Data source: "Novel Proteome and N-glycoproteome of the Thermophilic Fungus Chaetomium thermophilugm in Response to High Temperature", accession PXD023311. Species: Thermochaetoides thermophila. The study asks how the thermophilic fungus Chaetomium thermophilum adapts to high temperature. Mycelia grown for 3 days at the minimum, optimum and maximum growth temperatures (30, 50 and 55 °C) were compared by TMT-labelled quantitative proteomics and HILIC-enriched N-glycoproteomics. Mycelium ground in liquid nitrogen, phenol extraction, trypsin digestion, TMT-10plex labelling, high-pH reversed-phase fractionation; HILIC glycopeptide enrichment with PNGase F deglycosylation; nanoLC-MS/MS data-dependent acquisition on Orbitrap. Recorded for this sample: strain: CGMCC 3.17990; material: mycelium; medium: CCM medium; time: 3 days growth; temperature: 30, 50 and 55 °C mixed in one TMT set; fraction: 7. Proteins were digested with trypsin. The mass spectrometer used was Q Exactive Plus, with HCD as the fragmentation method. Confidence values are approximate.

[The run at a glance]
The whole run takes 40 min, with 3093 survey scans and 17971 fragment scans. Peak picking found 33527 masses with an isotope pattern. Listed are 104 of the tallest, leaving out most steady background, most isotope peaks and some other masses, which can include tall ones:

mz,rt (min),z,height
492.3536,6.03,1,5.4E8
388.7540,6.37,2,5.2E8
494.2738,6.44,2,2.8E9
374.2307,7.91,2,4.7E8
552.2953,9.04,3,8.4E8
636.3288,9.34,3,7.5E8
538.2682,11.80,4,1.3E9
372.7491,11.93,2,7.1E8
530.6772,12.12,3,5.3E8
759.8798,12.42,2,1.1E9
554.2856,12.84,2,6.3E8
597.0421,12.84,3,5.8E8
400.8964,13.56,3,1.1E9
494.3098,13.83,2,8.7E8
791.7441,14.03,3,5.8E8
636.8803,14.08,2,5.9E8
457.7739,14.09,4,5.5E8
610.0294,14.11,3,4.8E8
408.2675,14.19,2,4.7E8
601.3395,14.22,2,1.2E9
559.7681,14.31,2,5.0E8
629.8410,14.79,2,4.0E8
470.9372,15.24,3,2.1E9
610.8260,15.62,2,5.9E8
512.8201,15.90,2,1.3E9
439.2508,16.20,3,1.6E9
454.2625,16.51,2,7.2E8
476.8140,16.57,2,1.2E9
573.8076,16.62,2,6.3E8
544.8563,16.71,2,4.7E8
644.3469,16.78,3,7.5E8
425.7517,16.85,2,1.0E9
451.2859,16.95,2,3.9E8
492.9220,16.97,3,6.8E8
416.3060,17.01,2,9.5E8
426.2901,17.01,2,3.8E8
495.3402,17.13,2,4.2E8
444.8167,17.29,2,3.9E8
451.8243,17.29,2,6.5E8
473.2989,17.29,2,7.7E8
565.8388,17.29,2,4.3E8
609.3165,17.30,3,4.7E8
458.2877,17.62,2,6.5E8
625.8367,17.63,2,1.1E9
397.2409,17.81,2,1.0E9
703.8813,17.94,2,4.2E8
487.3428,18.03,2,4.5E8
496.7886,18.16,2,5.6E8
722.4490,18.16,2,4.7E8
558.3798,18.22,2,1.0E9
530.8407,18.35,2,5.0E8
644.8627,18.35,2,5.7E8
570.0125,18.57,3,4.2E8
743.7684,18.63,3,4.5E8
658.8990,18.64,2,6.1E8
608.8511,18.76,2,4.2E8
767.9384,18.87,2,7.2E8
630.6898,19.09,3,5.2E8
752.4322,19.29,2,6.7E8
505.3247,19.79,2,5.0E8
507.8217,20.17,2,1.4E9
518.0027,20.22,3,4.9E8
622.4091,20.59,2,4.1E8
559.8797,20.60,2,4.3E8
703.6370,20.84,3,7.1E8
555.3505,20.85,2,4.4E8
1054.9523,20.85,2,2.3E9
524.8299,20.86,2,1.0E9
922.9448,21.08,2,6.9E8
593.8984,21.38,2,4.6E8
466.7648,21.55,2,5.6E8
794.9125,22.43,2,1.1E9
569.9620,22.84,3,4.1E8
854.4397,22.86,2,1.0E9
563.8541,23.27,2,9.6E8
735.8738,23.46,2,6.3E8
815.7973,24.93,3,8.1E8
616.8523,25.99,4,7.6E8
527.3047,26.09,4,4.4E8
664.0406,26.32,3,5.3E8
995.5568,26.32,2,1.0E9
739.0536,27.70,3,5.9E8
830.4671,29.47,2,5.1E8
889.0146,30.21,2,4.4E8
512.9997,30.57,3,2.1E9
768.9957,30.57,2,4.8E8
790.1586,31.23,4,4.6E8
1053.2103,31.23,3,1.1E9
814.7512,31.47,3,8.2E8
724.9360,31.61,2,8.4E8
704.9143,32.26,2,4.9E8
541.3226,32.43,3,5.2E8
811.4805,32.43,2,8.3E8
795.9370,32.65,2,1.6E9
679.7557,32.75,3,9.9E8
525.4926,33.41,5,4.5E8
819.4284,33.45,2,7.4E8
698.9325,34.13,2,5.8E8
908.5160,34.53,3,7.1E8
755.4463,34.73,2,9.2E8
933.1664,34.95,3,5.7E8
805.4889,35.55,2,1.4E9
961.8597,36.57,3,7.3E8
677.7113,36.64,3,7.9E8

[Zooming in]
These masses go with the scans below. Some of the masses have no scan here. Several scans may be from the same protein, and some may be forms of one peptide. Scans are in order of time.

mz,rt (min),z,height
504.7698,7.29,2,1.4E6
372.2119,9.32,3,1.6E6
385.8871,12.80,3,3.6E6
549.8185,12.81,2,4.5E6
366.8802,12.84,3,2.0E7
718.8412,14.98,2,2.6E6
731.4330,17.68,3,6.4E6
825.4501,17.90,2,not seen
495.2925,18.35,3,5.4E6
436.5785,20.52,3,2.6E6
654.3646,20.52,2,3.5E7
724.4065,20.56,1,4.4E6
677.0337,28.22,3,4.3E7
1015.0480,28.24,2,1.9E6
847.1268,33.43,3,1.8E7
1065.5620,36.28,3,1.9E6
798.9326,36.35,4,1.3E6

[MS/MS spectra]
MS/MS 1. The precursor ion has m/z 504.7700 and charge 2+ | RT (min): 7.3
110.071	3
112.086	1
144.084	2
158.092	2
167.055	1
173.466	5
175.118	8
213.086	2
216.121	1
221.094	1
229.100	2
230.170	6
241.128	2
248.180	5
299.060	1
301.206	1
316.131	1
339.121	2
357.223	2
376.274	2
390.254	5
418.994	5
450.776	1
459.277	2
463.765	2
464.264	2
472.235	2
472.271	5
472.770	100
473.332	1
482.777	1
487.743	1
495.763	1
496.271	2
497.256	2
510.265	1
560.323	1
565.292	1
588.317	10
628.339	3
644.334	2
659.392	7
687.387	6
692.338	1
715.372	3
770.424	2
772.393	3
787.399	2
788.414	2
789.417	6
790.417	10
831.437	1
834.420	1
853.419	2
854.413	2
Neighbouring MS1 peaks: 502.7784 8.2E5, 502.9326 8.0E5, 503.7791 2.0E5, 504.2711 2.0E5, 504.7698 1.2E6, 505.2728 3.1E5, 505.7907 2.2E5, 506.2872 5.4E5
Likeliest peptide: [+229.1629]-ASAEVM[+15.9949]R (confidence 0.90)
Annotated peaks: 112.086 -> Imm-R-NH3, 158.092 -> y1-NH3, 175.118 -> y1, 230.170 -> whole tag, 301.206 -> b1, 357.223 -> y3-CH4SO, 459.277 -> b3, 472.770 -> precursor-CH4SO(2+), 495.763 -> precursor-H2O(2+), 560.323 -> a4, 588.317 -> b4, 644.334 -> y6-CH4SO, 659.392 -> a5, 687.387 -> b5, 770.424 -> b6-CH4SO, 834.420 -> b6

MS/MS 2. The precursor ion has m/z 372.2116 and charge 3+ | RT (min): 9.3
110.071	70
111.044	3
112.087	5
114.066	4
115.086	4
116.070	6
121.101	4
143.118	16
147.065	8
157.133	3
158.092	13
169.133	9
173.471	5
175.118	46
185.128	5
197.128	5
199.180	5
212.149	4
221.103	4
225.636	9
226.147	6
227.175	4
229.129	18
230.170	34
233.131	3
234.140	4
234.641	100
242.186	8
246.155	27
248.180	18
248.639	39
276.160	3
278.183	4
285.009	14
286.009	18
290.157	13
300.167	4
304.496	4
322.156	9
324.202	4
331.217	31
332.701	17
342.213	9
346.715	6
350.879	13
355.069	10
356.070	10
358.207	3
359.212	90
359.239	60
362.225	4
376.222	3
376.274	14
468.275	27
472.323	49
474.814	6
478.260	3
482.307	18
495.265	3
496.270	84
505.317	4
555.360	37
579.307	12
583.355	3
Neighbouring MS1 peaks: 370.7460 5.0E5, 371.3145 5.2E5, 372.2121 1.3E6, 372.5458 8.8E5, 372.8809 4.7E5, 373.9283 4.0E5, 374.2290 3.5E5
Likeliest peptide: [+229.1629]-EHM[+15.9949]LLAR (confidence 0.99)
Annotated peaks: 110.071 -> Imm-H, 112.087 -> Imm-R-NH3, 157.133 -> int LA-CO, 158.092 -> y1-NH3, 175.118 -> y1, 185.128 -> int LA, 199.180 -> int LL-CO, 227.175 -> int LL, 229.129 -> y2-NH3, 230.170 -> whole tag, 246.155 -> y2, 248.639 -> b2(2+), 322.156 -> b3(2+), 331.217 -> a1, 342.213 -> y3-NH3, 350.879 -> precursor-CH4SO(3+), 359.212 -> b1, 359.239 -> y3, 468.275 -> a2, 472.323 -> y4, 478.260 -> b2-H2O, 496.270 -> b2, 555.360 -> y5-CH4SO, 579.307 -> b3-CH4SO

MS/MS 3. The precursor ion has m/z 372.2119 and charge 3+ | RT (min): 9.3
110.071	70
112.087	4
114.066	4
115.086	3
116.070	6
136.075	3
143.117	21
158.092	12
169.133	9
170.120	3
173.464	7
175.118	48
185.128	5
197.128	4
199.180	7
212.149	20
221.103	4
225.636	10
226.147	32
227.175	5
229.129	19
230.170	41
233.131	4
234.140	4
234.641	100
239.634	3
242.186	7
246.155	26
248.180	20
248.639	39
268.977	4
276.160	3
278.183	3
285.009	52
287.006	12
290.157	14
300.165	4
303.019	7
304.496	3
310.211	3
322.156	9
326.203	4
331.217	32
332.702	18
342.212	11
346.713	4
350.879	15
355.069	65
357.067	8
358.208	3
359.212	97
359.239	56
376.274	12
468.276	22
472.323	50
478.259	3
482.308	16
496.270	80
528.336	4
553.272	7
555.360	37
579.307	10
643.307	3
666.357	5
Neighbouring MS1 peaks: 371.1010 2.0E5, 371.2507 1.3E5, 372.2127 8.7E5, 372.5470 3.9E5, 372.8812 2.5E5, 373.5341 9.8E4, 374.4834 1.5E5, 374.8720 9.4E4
Same precursor as scan 2 and at about the same time. The peaks in common include that scan's b1, b2, b2(2+), b3(2+), y1, y2, y3 and y4.
Likeliest peptide: [+229.1629]-EHM[+15.9949]LLAR (confidence 0.99)
Annotated peaks: 110.071 -> Imm-H, 112.087 -> Imm-R-NH3, 158.092 -> y1-NH3, 175.118 -> y1, 185.128 -> int LA, 199.180 -> int LL-CO, 227.175 -> int LL, 229.129 -> y2-NH3, 230.170 -> whole tag, 239.634 -> b2-H2O(2+), 246.155 -> y2, 248.639 -> b2(2+), 322.156 -> b3(2+), 331.217 -> a1, 342.212 -> y3-NH3, 350.879 -> precursor-CH4SO(3+), 359.212 -> b1, 359.239 -> y3, 468.276 -> a2, 472.323 -> y4, 478.259 -> b2-H2O, 496.270 -> b2, 555.360 -> y5-CH4SO, 579.307 -> b3-CH4SO, 643.307 -> b3

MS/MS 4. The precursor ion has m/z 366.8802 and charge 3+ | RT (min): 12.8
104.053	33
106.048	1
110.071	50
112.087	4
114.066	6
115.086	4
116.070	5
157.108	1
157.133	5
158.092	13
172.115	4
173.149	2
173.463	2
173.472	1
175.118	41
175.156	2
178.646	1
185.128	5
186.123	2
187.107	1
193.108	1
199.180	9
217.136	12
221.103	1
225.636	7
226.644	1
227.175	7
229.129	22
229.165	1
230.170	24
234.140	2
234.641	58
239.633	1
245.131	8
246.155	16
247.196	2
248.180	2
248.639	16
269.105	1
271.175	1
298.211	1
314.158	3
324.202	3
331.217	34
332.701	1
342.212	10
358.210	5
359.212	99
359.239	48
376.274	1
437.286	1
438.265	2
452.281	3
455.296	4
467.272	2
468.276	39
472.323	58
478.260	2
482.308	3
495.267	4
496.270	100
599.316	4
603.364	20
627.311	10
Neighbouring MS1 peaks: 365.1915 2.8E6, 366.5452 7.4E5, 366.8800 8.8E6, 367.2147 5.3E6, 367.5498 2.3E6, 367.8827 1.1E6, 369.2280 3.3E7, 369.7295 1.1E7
Relative to scan 2, the neutral mass is about 15.99 Da lighter. The peaks in common include that scan's b1, b2, b2(2+), y1, y2, y3 and y4. Shifted by that mass, divided by the ion's charge: that scan's b3(2+) to 314.158.
Likeliest peptide: [+229.1629]-EHMLLAR (confidence 0.99)
Annotated peaks: 104.053 -> Imm-M, 110.071 -> Imm-H, 112.087 -> Imm-R-NH3, 157.108 -> y1-H2O, 157.133 -> int LA-CO, 158.092 -> y1-NH3, 175.118 -> y1, 185.128 -> int LA, 199.180 -> int LL-CO, 217.136 -> int ML-CO, 227.175 -> int LL, 229.129 -> y2-NH3, 230.170 -> whole tag, 239.633 -> b2-H2O(2+), 245.131 -> int ML, 246.155 -> y2, 248.639 -> b2(2+), 269.105 -> int HM, 298.211 -> int LLA, 314.158 -> b3(2+), 331.217 -> a1, 342.212 -> y3-NH3, 359.212 -> b1, 359.239 -> y3, 455.296 -> y4-NH3, 468.276 -> a2, 472.323 -> y4, 478.260 -> b2-H2O, 496.270 -> b2, 599.316 -> a3, 603.364 -> y5, 627.311 -> b3

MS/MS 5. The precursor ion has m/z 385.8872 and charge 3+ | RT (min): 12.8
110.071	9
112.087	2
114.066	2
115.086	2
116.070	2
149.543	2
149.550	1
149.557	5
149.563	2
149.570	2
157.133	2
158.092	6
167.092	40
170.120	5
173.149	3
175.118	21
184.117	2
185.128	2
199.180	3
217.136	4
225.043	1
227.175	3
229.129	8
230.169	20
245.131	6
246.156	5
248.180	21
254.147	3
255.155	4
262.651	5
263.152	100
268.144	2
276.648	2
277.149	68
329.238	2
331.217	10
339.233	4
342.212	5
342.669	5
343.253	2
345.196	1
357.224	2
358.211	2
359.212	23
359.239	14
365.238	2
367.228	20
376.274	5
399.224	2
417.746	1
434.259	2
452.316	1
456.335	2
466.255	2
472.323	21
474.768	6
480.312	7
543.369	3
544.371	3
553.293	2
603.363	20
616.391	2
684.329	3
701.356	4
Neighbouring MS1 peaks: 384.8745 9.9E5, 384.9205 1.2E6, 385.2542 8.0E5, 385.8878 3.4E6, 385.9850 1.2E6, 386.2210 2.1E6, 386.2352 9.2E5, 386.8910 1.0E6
Against scan 4, the neutral mass is about 57.02 Da heavier. Recurring here: scan 4's b1, y1, y2, y3, y4 and y5. Shifted by that mass, divided by the ion's charge: that scan's b2 to 553.293, b2(2+) to 277.149, b3 to 684.329, b3(2+) to 342.669.
Likeliest peptide: [+229.1629]-EH[+57.0215]MLLAR (confidence 0.90)
Annotated peaks: 110.071 -> Imm-H, 112.087 -> Imm-R-NH3, 157.133 -> int LA-CO, 158.092 -> y1-NH3, 175.118 -> y1, 185.128 -> int LA, 199.180 -> int LL-CO, 217.136 -> int ML-CO, 227.175 -> int LL, 229.129 -> y2-NH3, 230.169 -> whole tag, 245.131 -> int ML, 246.156 -> y2, 268.144 -> b2-H2O(2+), 277.149 -> b2(2+), 331.217 -> a1, 342.212 -> y3-NH3, 342.669 -> b3(2+), 359.212 -> b1, 359.239 -> y3, 399.224 -> y6(2+), 472.323 -> y4, 553.293 -> b2, 603.363 -> y5, 684.329 -> b3

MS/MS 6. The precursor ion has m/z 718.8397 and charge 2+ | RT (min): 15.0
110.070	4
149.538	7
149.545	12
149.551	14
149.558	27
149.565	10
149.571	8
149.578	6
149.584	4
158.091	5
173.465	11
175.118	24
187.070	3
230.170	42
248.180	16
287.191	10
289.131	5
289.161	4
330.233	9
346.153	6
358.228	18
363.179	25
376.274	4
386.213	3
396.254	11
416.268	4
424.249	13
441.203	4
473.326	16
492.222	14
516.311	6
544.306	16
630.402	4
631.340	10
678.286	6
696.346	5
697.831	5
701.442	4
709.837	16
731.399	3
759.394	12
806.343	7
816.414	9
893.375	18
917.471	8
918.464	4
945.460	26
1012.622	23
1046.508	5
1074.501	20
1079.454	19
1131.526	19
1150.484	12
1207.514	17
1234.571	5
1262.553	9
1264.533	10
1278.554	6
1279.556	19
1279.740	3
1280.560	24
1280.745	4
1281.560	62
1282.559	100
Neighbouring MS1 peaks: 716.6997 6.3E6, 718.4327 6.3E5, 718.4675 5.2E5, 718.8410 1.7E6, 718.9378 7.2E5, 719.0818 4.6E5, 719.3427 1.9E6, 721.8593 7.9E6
Likeliest peptide: [+229.1629]-GAWSQGEEGMR (confidence 0.99)
Annotated peaks: 158.091 -> y1-NH3, 175.118 -> y1, 230.170 -> whole tag, 287.191 -> b1, 289.131 -> y2-NH3, 330.233 -> a2, 346.153 -> y3-NH3, 358.228 -> b2, 363.179 -> y3, 492.222 -> y4, 516.311 -> a3, 544.306 -> b3, 631.340 -> b4, 678.286 -> y6, 709.837 -> precursor-H2O(2+), 731.399 -> a5, 759.394 -> b5, 806.343 -> y7, 816.414 -> b6, 893.375 -> y8, 945.460 -> b7, 1046.508 -> a8, 1074.501 -> b8, 1079.454 -> y9, 1131.526 -> b9, 1150.484 -> y10, 1234.571 -> a10, 1262.553 -> b10

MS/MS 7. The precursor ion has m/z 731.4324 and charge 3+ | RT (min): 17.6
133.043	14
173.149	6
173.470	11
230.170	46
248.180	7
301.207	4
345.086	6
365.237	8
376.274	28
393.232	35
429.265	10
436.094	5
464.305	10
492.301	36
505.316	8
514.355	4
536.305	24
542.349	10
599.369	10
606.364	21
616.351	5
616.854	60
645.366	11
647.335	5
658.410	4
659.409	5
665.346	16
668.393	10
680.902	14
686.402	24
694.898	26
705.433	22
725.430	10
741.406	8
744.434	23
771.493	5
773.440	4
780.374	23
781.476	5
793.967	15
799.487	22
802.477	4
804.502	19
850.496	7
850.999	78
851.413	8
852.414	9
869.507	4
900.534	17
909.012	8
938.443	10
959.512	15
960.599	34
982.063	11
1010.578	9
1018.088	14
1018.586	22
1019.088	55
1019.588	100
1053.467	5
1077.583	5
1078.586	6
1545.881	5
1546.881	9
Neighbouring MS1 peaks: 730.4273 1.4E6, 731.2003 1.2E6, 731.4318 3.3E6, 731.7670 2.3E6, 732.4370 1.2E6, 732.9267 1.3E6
Likeliest peptide: [+229.1629]-YVPGK[+229.1629]NDGVVVTEK[+229.1629] (confidence 0.99)
Annotated peaks: 230.170 -> whole tag, 365.237 -> a1, 376.274 -> y1, 393.232 -> b1, 464.305 -> a2, 492.301 -> b2, 505.316 -> y2, 606.364 -> y3, 616.854 -> b7(2+), 645.366 -> b8(2+), 694.898 -> b9(2+), 705.433 -> y4, 725.430 -> precursor-H2O(3+), 741.406 -> int PGK[+229.1629]ND, 744.434 -> b10(2+), 793.967 -> b11(2+), 802.477 -> y11(2+), 804.502 -> y5, 850.999 -> y12(2+), 900.534 -> y13(2+), 909.012 -> b13(2+), 960.599 -> y7

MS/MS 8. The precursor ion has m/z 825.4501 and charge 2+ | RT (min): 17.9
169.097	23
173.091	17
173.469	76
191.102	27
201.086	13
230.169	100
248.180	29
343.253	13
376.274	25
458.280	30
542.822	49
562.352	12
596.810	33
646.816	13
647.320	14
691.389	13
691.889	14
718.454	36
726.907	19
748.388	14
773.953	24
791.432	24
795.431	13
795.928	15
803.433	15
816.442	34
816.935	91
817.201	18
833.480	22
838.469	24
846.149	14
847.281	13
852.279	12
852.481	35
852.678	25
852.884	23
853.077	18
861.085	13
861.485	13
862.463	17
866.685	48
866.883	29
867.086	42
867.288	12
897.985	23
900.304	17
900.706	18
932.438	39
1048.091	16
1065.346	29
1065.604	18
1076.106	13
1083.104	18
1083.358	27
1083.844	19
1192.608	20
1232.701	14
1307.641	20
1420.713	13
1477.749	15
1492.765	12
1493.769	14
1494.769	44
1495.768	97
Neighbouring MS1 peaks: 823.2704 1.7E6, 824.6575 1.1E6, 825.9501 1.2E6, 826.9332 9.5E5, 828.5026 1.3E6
Likeliest peptide: [+229.1629]-LDETEDRWK[+229.1629] (confidence 0.99)
Annotated peaks: 230.169 -> whole tag, 343.253 -> b1, 376.274 -> y1, 458.280 -> b2, 562.352 -> y2, 596.810 -> y7(2+), 718.454 -> y3, 816.442 -> precursor-H2O(2+), 816.935 -> precursor-NH3(2+), 833.480 -> y4, 932.438 -> b6, 1192.608 -> y7, 1307.641 -> y8

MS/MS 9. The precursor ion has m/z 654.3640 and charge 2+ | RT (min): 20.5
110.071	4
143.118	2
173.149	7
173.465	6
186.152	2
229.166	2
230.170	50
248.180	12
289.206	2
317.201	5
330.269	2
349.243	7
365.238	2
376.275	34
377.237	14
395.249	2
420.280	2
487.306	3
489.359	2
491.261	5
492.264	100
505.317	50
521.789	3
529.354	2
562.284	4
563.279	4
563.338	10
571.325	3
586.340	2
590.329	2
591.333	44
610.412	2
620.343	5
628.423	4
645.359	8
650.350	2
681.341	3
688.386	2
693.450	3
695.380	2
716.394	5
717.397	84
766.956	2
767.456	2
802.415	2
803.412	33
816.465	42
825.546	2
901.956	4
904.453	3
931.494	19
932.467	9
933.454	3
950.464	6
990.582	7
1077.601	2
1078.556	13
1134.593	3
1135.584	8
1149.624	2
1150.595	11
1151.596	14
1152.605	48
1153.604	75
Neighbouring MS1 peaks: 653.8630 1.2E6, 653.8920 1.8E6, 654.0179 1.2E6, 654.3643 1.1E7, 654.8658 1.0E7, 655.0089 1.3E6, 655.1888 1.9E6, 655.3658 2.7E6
Likeliest peptide: [+229.1629]-FDVPDEK[+229.1629] (confidence 0.99)
Annotated peaks: 230.170 -> whole tag, 349.243 -> a1, 376.275 -> y1, 377.237 -> b1, 487.306 -> y2-H2O, 492.264 -> b2, 505.317 -> y2, 563.338 -> a3, 591.333 -> b3, 620.343 -> y3, 645.359 -> precursor-H2O(2+), 688.386 -> b4, 717.397 -> y4, 803.412 -> b5, 816.465 -> y5, 931.494 -> y6

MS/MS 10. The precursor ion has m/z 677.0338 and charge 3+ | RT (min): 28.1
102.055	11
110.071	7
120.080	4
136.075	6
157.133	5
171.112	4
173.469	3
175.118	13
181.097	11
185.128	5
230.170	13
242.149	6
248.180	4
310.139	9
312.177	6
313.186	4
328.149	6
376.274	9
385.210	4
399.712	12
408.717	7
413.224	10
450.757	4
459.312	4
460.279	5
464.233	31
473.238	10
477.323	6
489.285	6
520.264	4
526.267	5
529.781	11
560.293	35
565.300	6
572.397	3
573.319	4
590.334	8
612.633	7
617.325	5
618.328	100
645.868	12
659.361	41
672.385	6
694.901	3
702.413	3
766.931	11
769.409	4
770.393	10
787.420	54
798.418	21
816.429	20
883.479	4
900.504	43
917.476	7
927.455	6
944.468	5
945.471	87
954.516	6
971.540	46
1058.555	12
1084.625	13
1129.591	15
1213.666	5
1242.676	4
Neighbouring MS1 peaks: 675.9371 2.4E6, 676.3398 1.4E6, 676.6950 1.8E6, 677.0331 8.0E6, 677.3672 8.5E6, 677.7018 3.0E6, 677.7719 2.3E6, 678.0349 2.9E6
Likeliest peptide: [+229.1629]-TTGEPTEIALQVFTHR (confidence 0.99)
Annotated peaks: 102.055 -> Imm-E, 110.071 -> Imm-H, 120.080 -> Imm-F, 157.133 -> int IA-CO, 175.118 -> y1, 185.128 -> int IA, 230.170 -> whole tag, 242.149 -> int LQ, 310.139 -> int EPT-H2O, 312.177 -> y2, 313.186 -> int ALQ, 328.149 -> int EPT, 385.210 -> y6-H2O(2+), 413.224 -> y3, 450.757 -> y7(2+), 489.285 -> b3, 560.293 -> y4, 590.334 -> a4, 618.328 -> b4, 659.361 -> y5, 769.409 -> y6-H2O, 770.393 -> y6-NH3, 787.420 -> y6, 798.418 -> b6-H2O, 816.429 -> b6, 883.479 -> y7-NH3, 900.504 -> y7, 917.476 -> a7, 927.455 -> b7-H2O, 945.471 -> b7, 954.516 -> y8-NH3, 971.540 -> y8, 1058.555 -> b8, 1084.625 -> y9, 1129.591 -> b9, 1213.666 -> y10, 1242.676 -> b10

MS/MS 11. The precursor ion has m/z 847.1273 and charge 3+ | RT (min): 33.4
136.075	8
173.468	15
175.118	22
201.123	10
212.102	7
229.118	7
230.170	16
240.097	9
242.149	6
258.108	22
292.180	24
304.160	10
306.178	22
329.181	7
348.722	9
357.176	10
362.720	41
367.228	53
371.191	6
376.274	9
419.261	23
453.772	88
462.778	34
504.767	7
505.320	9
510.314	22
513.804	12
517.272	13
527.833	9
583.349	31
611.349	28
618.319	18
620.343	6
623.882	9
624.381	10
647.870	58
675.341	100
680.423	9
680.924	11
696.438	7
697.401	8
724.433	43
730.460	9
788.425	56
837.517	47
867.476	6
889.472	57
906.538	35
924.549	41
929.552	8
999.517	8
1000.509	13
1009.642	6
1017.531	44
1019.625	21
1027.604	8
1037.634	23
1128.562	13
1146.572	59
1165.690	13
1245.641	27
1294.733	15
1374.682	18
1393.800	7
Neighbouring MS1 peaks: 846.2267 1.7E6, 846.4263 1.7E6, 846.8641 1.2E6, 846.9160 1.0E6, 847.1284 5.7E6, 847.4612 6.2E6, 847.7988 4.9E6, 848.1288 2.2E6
Likeliest peptide: [+229.1629]-HPFLLSIQEVEQTLGTNVER (confidence 0.99)
Annotated peaks: 175.118 -> y1, 201.123 -> int LS, 229.118 -> int EV, 230.170 -> whole tag, 240.097 -> int QE-H2O, 242.149 -> int IQ, 258.108 -> int QE, 304.160 -> y2, 306.178 -> b3(2+), 329.181 -> int SIQ, 357.176 -> int QEV, 362.720 -> b4(2+), 367.228 -> b1, 371.191 -> int IQE, 419.261 -> b5(2+), 453.772 -> b6-H2O(2+), 462.778 -> b6(2+), 510.314 -> b7-H2O(2+), 517.272 -> y4, 583.349 -> b8(2+), 611.349 -> b3, 618.319 -> y5, 647.870 -> b9(2+), 675.341 -> y6, 696.438 -> a4, 697.401 -> b10(2+), 724.433 -> b4, 788.425 -> y7, 837.517 -> b5, 867.476 -> b13-H2O(2+), 889.472 -> y8, 906.538 -> b6-H2O, 924.549 -> b6, 999.517 -> y9-H2O, 1000.509 -> y9-NH3, 1009.642 -> a7, 1017.531 -> y9, 1019.625 -> b7-H2O, 1037.634 -> b7, 1128.562 -> y10-H2O, 1146.572 -> y10, 1165.690 -> b8, 1245.641 -> y11, 1294.733 -> b9, 1374.682 -> y12, 1393.800 -> b10

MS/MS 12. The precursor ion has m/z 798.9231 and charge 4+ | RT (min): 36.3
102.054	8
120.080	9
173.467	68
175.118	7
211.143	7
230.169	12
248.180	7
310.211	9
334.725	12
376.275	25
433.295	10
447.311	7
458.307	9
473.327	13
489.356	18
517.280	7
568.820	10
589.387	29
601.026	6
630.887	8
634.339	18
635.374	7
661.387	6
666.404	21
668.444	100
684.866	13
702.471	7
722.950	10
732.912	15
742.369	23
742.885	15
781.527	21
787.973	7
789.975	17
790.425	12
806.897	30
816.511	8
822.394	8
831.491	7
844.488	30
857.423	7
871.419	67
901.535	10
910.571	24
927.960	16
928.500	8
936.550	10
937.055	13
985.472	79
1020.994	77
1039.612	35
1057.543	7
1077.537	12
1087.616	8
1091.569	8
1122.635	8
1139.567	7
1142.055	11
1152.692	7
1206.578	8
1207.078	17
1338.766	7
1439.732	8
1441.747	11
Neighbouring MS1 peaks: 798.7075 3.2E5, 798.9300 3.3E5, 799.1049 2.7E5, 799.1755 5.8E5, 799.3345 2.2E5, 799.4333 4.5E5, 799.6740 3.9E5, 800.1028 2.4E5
Likeliest peptide: [+229.1629]-ATDFDK[+229.1629]MTDEEIDALEELPLVIAR (confidence 0.99)
Annotated peaks: 102.054 -> Imm-E, 120.080 -> Imm-F, 175.118 -> y1, 211.143 -> int LP, 230.169 -> whole tag, 310.211 -> int PLV, 334.725 -> y6(2+), 458.307 -> y4, 517.280 -> b3, 568.820 -> b6(2+), 634.339 -> b7(2+), 668.444 -> y6, 684.866 -> b8(2+), 781.527 -> y7, 806.897 -> b10(2+), 871.419 -> b11(2+), 910.571 -> y8, 927.960 -> b12(2+), 985.472 -> b13(2+), 1020.994 -> b14(2+), 1039.612 -> y9, 1077.537 -> b15(2+), 1142.055 -> b16(2+), 1152.692 -> y10, 1206.578 -> b17(2+), 1207.078 -> b17(2+) M+1, 1338.766 -> y12

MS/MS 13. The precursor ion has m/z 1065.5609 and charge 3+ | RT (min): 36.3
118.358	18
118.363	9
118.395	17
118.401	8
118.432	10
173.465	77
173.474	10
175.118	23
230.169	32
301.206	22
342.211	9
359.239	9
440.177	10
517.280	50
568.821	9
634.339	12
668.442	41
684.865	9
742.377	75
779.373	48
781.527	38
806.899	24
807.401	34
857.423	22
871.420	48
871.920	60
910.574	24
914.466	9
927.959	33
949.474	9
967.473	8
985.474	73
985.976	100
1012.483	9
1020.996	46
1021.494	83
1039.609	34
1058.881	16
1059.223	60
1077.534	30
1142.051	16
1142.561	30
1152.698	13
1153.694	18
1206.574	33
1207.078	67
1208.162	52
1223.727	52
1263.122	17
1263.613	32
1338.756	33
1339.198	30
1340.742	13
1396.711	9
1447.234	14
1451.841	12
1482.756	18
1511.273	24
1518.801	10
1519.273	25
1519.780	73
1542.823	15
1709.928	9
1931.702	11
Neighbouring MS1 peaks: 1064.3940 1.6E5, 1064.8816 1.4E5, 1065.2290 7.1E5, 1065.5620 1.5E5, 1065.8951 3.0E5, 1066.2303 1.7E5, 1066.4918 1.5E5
Likeliest peptide: [+229.1629]-ATDFDK[+229.1629]MTDEEIDALEELPLVIAR picked at isotope +2 (confidence 0.99)
Annotated peaks: 175.118 -> y1, 230.169 -> whole tag, 301.206 -> b1, 342.211 -> y3-NH3, 359.239 -> y3, 517.280 -> b3, 568.821 -> b6(2+), 634.339 -> b7(2+), 668.442 -> y6, 684.865 -> b8(2+), 742.377 -> b9(2+), 779.373 -> b5, 781.527 -> y7, 806.899 -> b10(2+), 807.401 -> b10(2+) M+1, 871.420 -> b11(2+), 871.920 -> b11(2+) M+1, 910.574 -> y8, 927.959 -> b12(2+), 985.474 -> b13(2+), 985.976 -> b13(2+) M+1, 1012.483 -> b14-NH3(2+), 1020.996 -> b14(2+), 1021.494 -> b14(2+) M+1, 1039.609 -> y9, 1058.881 -> precursor-H2O(3+), 1059.223 -> precursor-NH3(3+), 1077.534 -> b15(2+), 1142.051 -> b16(2+), 1142.561 -> b16(2+) M+1, 1152.698 -> y10, 1153.694 -> y10 M+1, 1206.574 -> b17(2+), 1207.078 -> b17(2+) M+1, 1223.727 -> y11, 1263.122 -> b18(2+), 1263.613 -> b18(2+) M+1, 1338.756 -> y12, 1451.841 -> y13, 1709.928 -> y15

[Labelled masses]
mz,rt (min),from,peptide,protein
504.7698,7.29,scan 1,[+229.1629]-ASAEVM[+15.9949]R,P-type Na(+) transporter (G0S451)
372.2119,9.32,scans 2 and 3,[+229.1629]-EHM[+15.9949]LLAR,Elongation factor Tu (G0SGB5)
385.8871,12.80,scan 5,[+229.1629]-EH[+57.0215]MLLAR,Elongation factor Tu (G0SGB5)
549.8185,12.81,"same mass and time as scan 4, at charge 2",[+229.1629]-EHMLLAR,Elongation factor Tu (G0SGB5)
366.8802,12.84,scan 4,[+229.1629]-EHMLLAR,Elongation factor Tu (G0SGB5)
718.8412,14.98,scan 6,[+229.1629]-GAWSQGEEGMR,P-type Na(+) transporter (G0S451)
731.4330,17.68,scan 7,[+229.1629]-YVPGK[+229.1629]NDGVVVTEK[+229.1629],P-type Na(+) transporter (G0S451)
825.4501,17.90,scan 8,[+229.1629]-LDETEDRWK[+229.1629],P-type Na(+) transporter (G0S451)
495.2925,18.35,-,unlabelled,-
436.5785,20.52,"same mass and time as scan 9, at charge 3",[+229.1629]-FDVPDEK[+229.1629],P-type Na(+) transporter (G0S451)
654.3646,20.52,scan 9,[+229.1629]-FDVPDEK[+229.1629],P-type Na(+) transporter (G0S451)
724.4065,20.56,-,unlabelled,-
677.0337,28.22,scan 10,[+229.1629]-TTGEPTEIALQVFTHR,P-type Na(+) transporter (G0S451)
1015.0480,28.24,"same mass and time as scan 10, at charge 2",[+229.1629]-TTGEPTEIALQVFTHR,P-type Na(+) transporter (G0S451)
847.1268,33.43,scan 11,[+229.1629]-HPFLLSIQEVEQTLGTNVER,P-type Na(+) transporter (G0S451)
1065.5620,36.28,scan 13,[+229.1629]-ATDFDK[+229.1629]MTDEEIDALEELPLVIAR picked at isotope +2,P-type Na(+) transporter (G0S451)
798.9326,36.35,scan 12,[+229.1629]-ATDFDK[+229.1629]MTDEEIDALEELPLVIAR,P-type Na(+) transporter (G0S451)

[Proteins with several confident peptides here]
- Scans 1, 6, 7, 8, 9, 10, 11, 12 and 13: 8 peptides of P-type Na(+) transporter (CTHT_0030720, G0S451, Chaetomium thermophilum). These scans cover residues 8-27, 445-451, 487-511, 621-634, 733-756, 895-901 and 1089-1099 of its 1158 residues.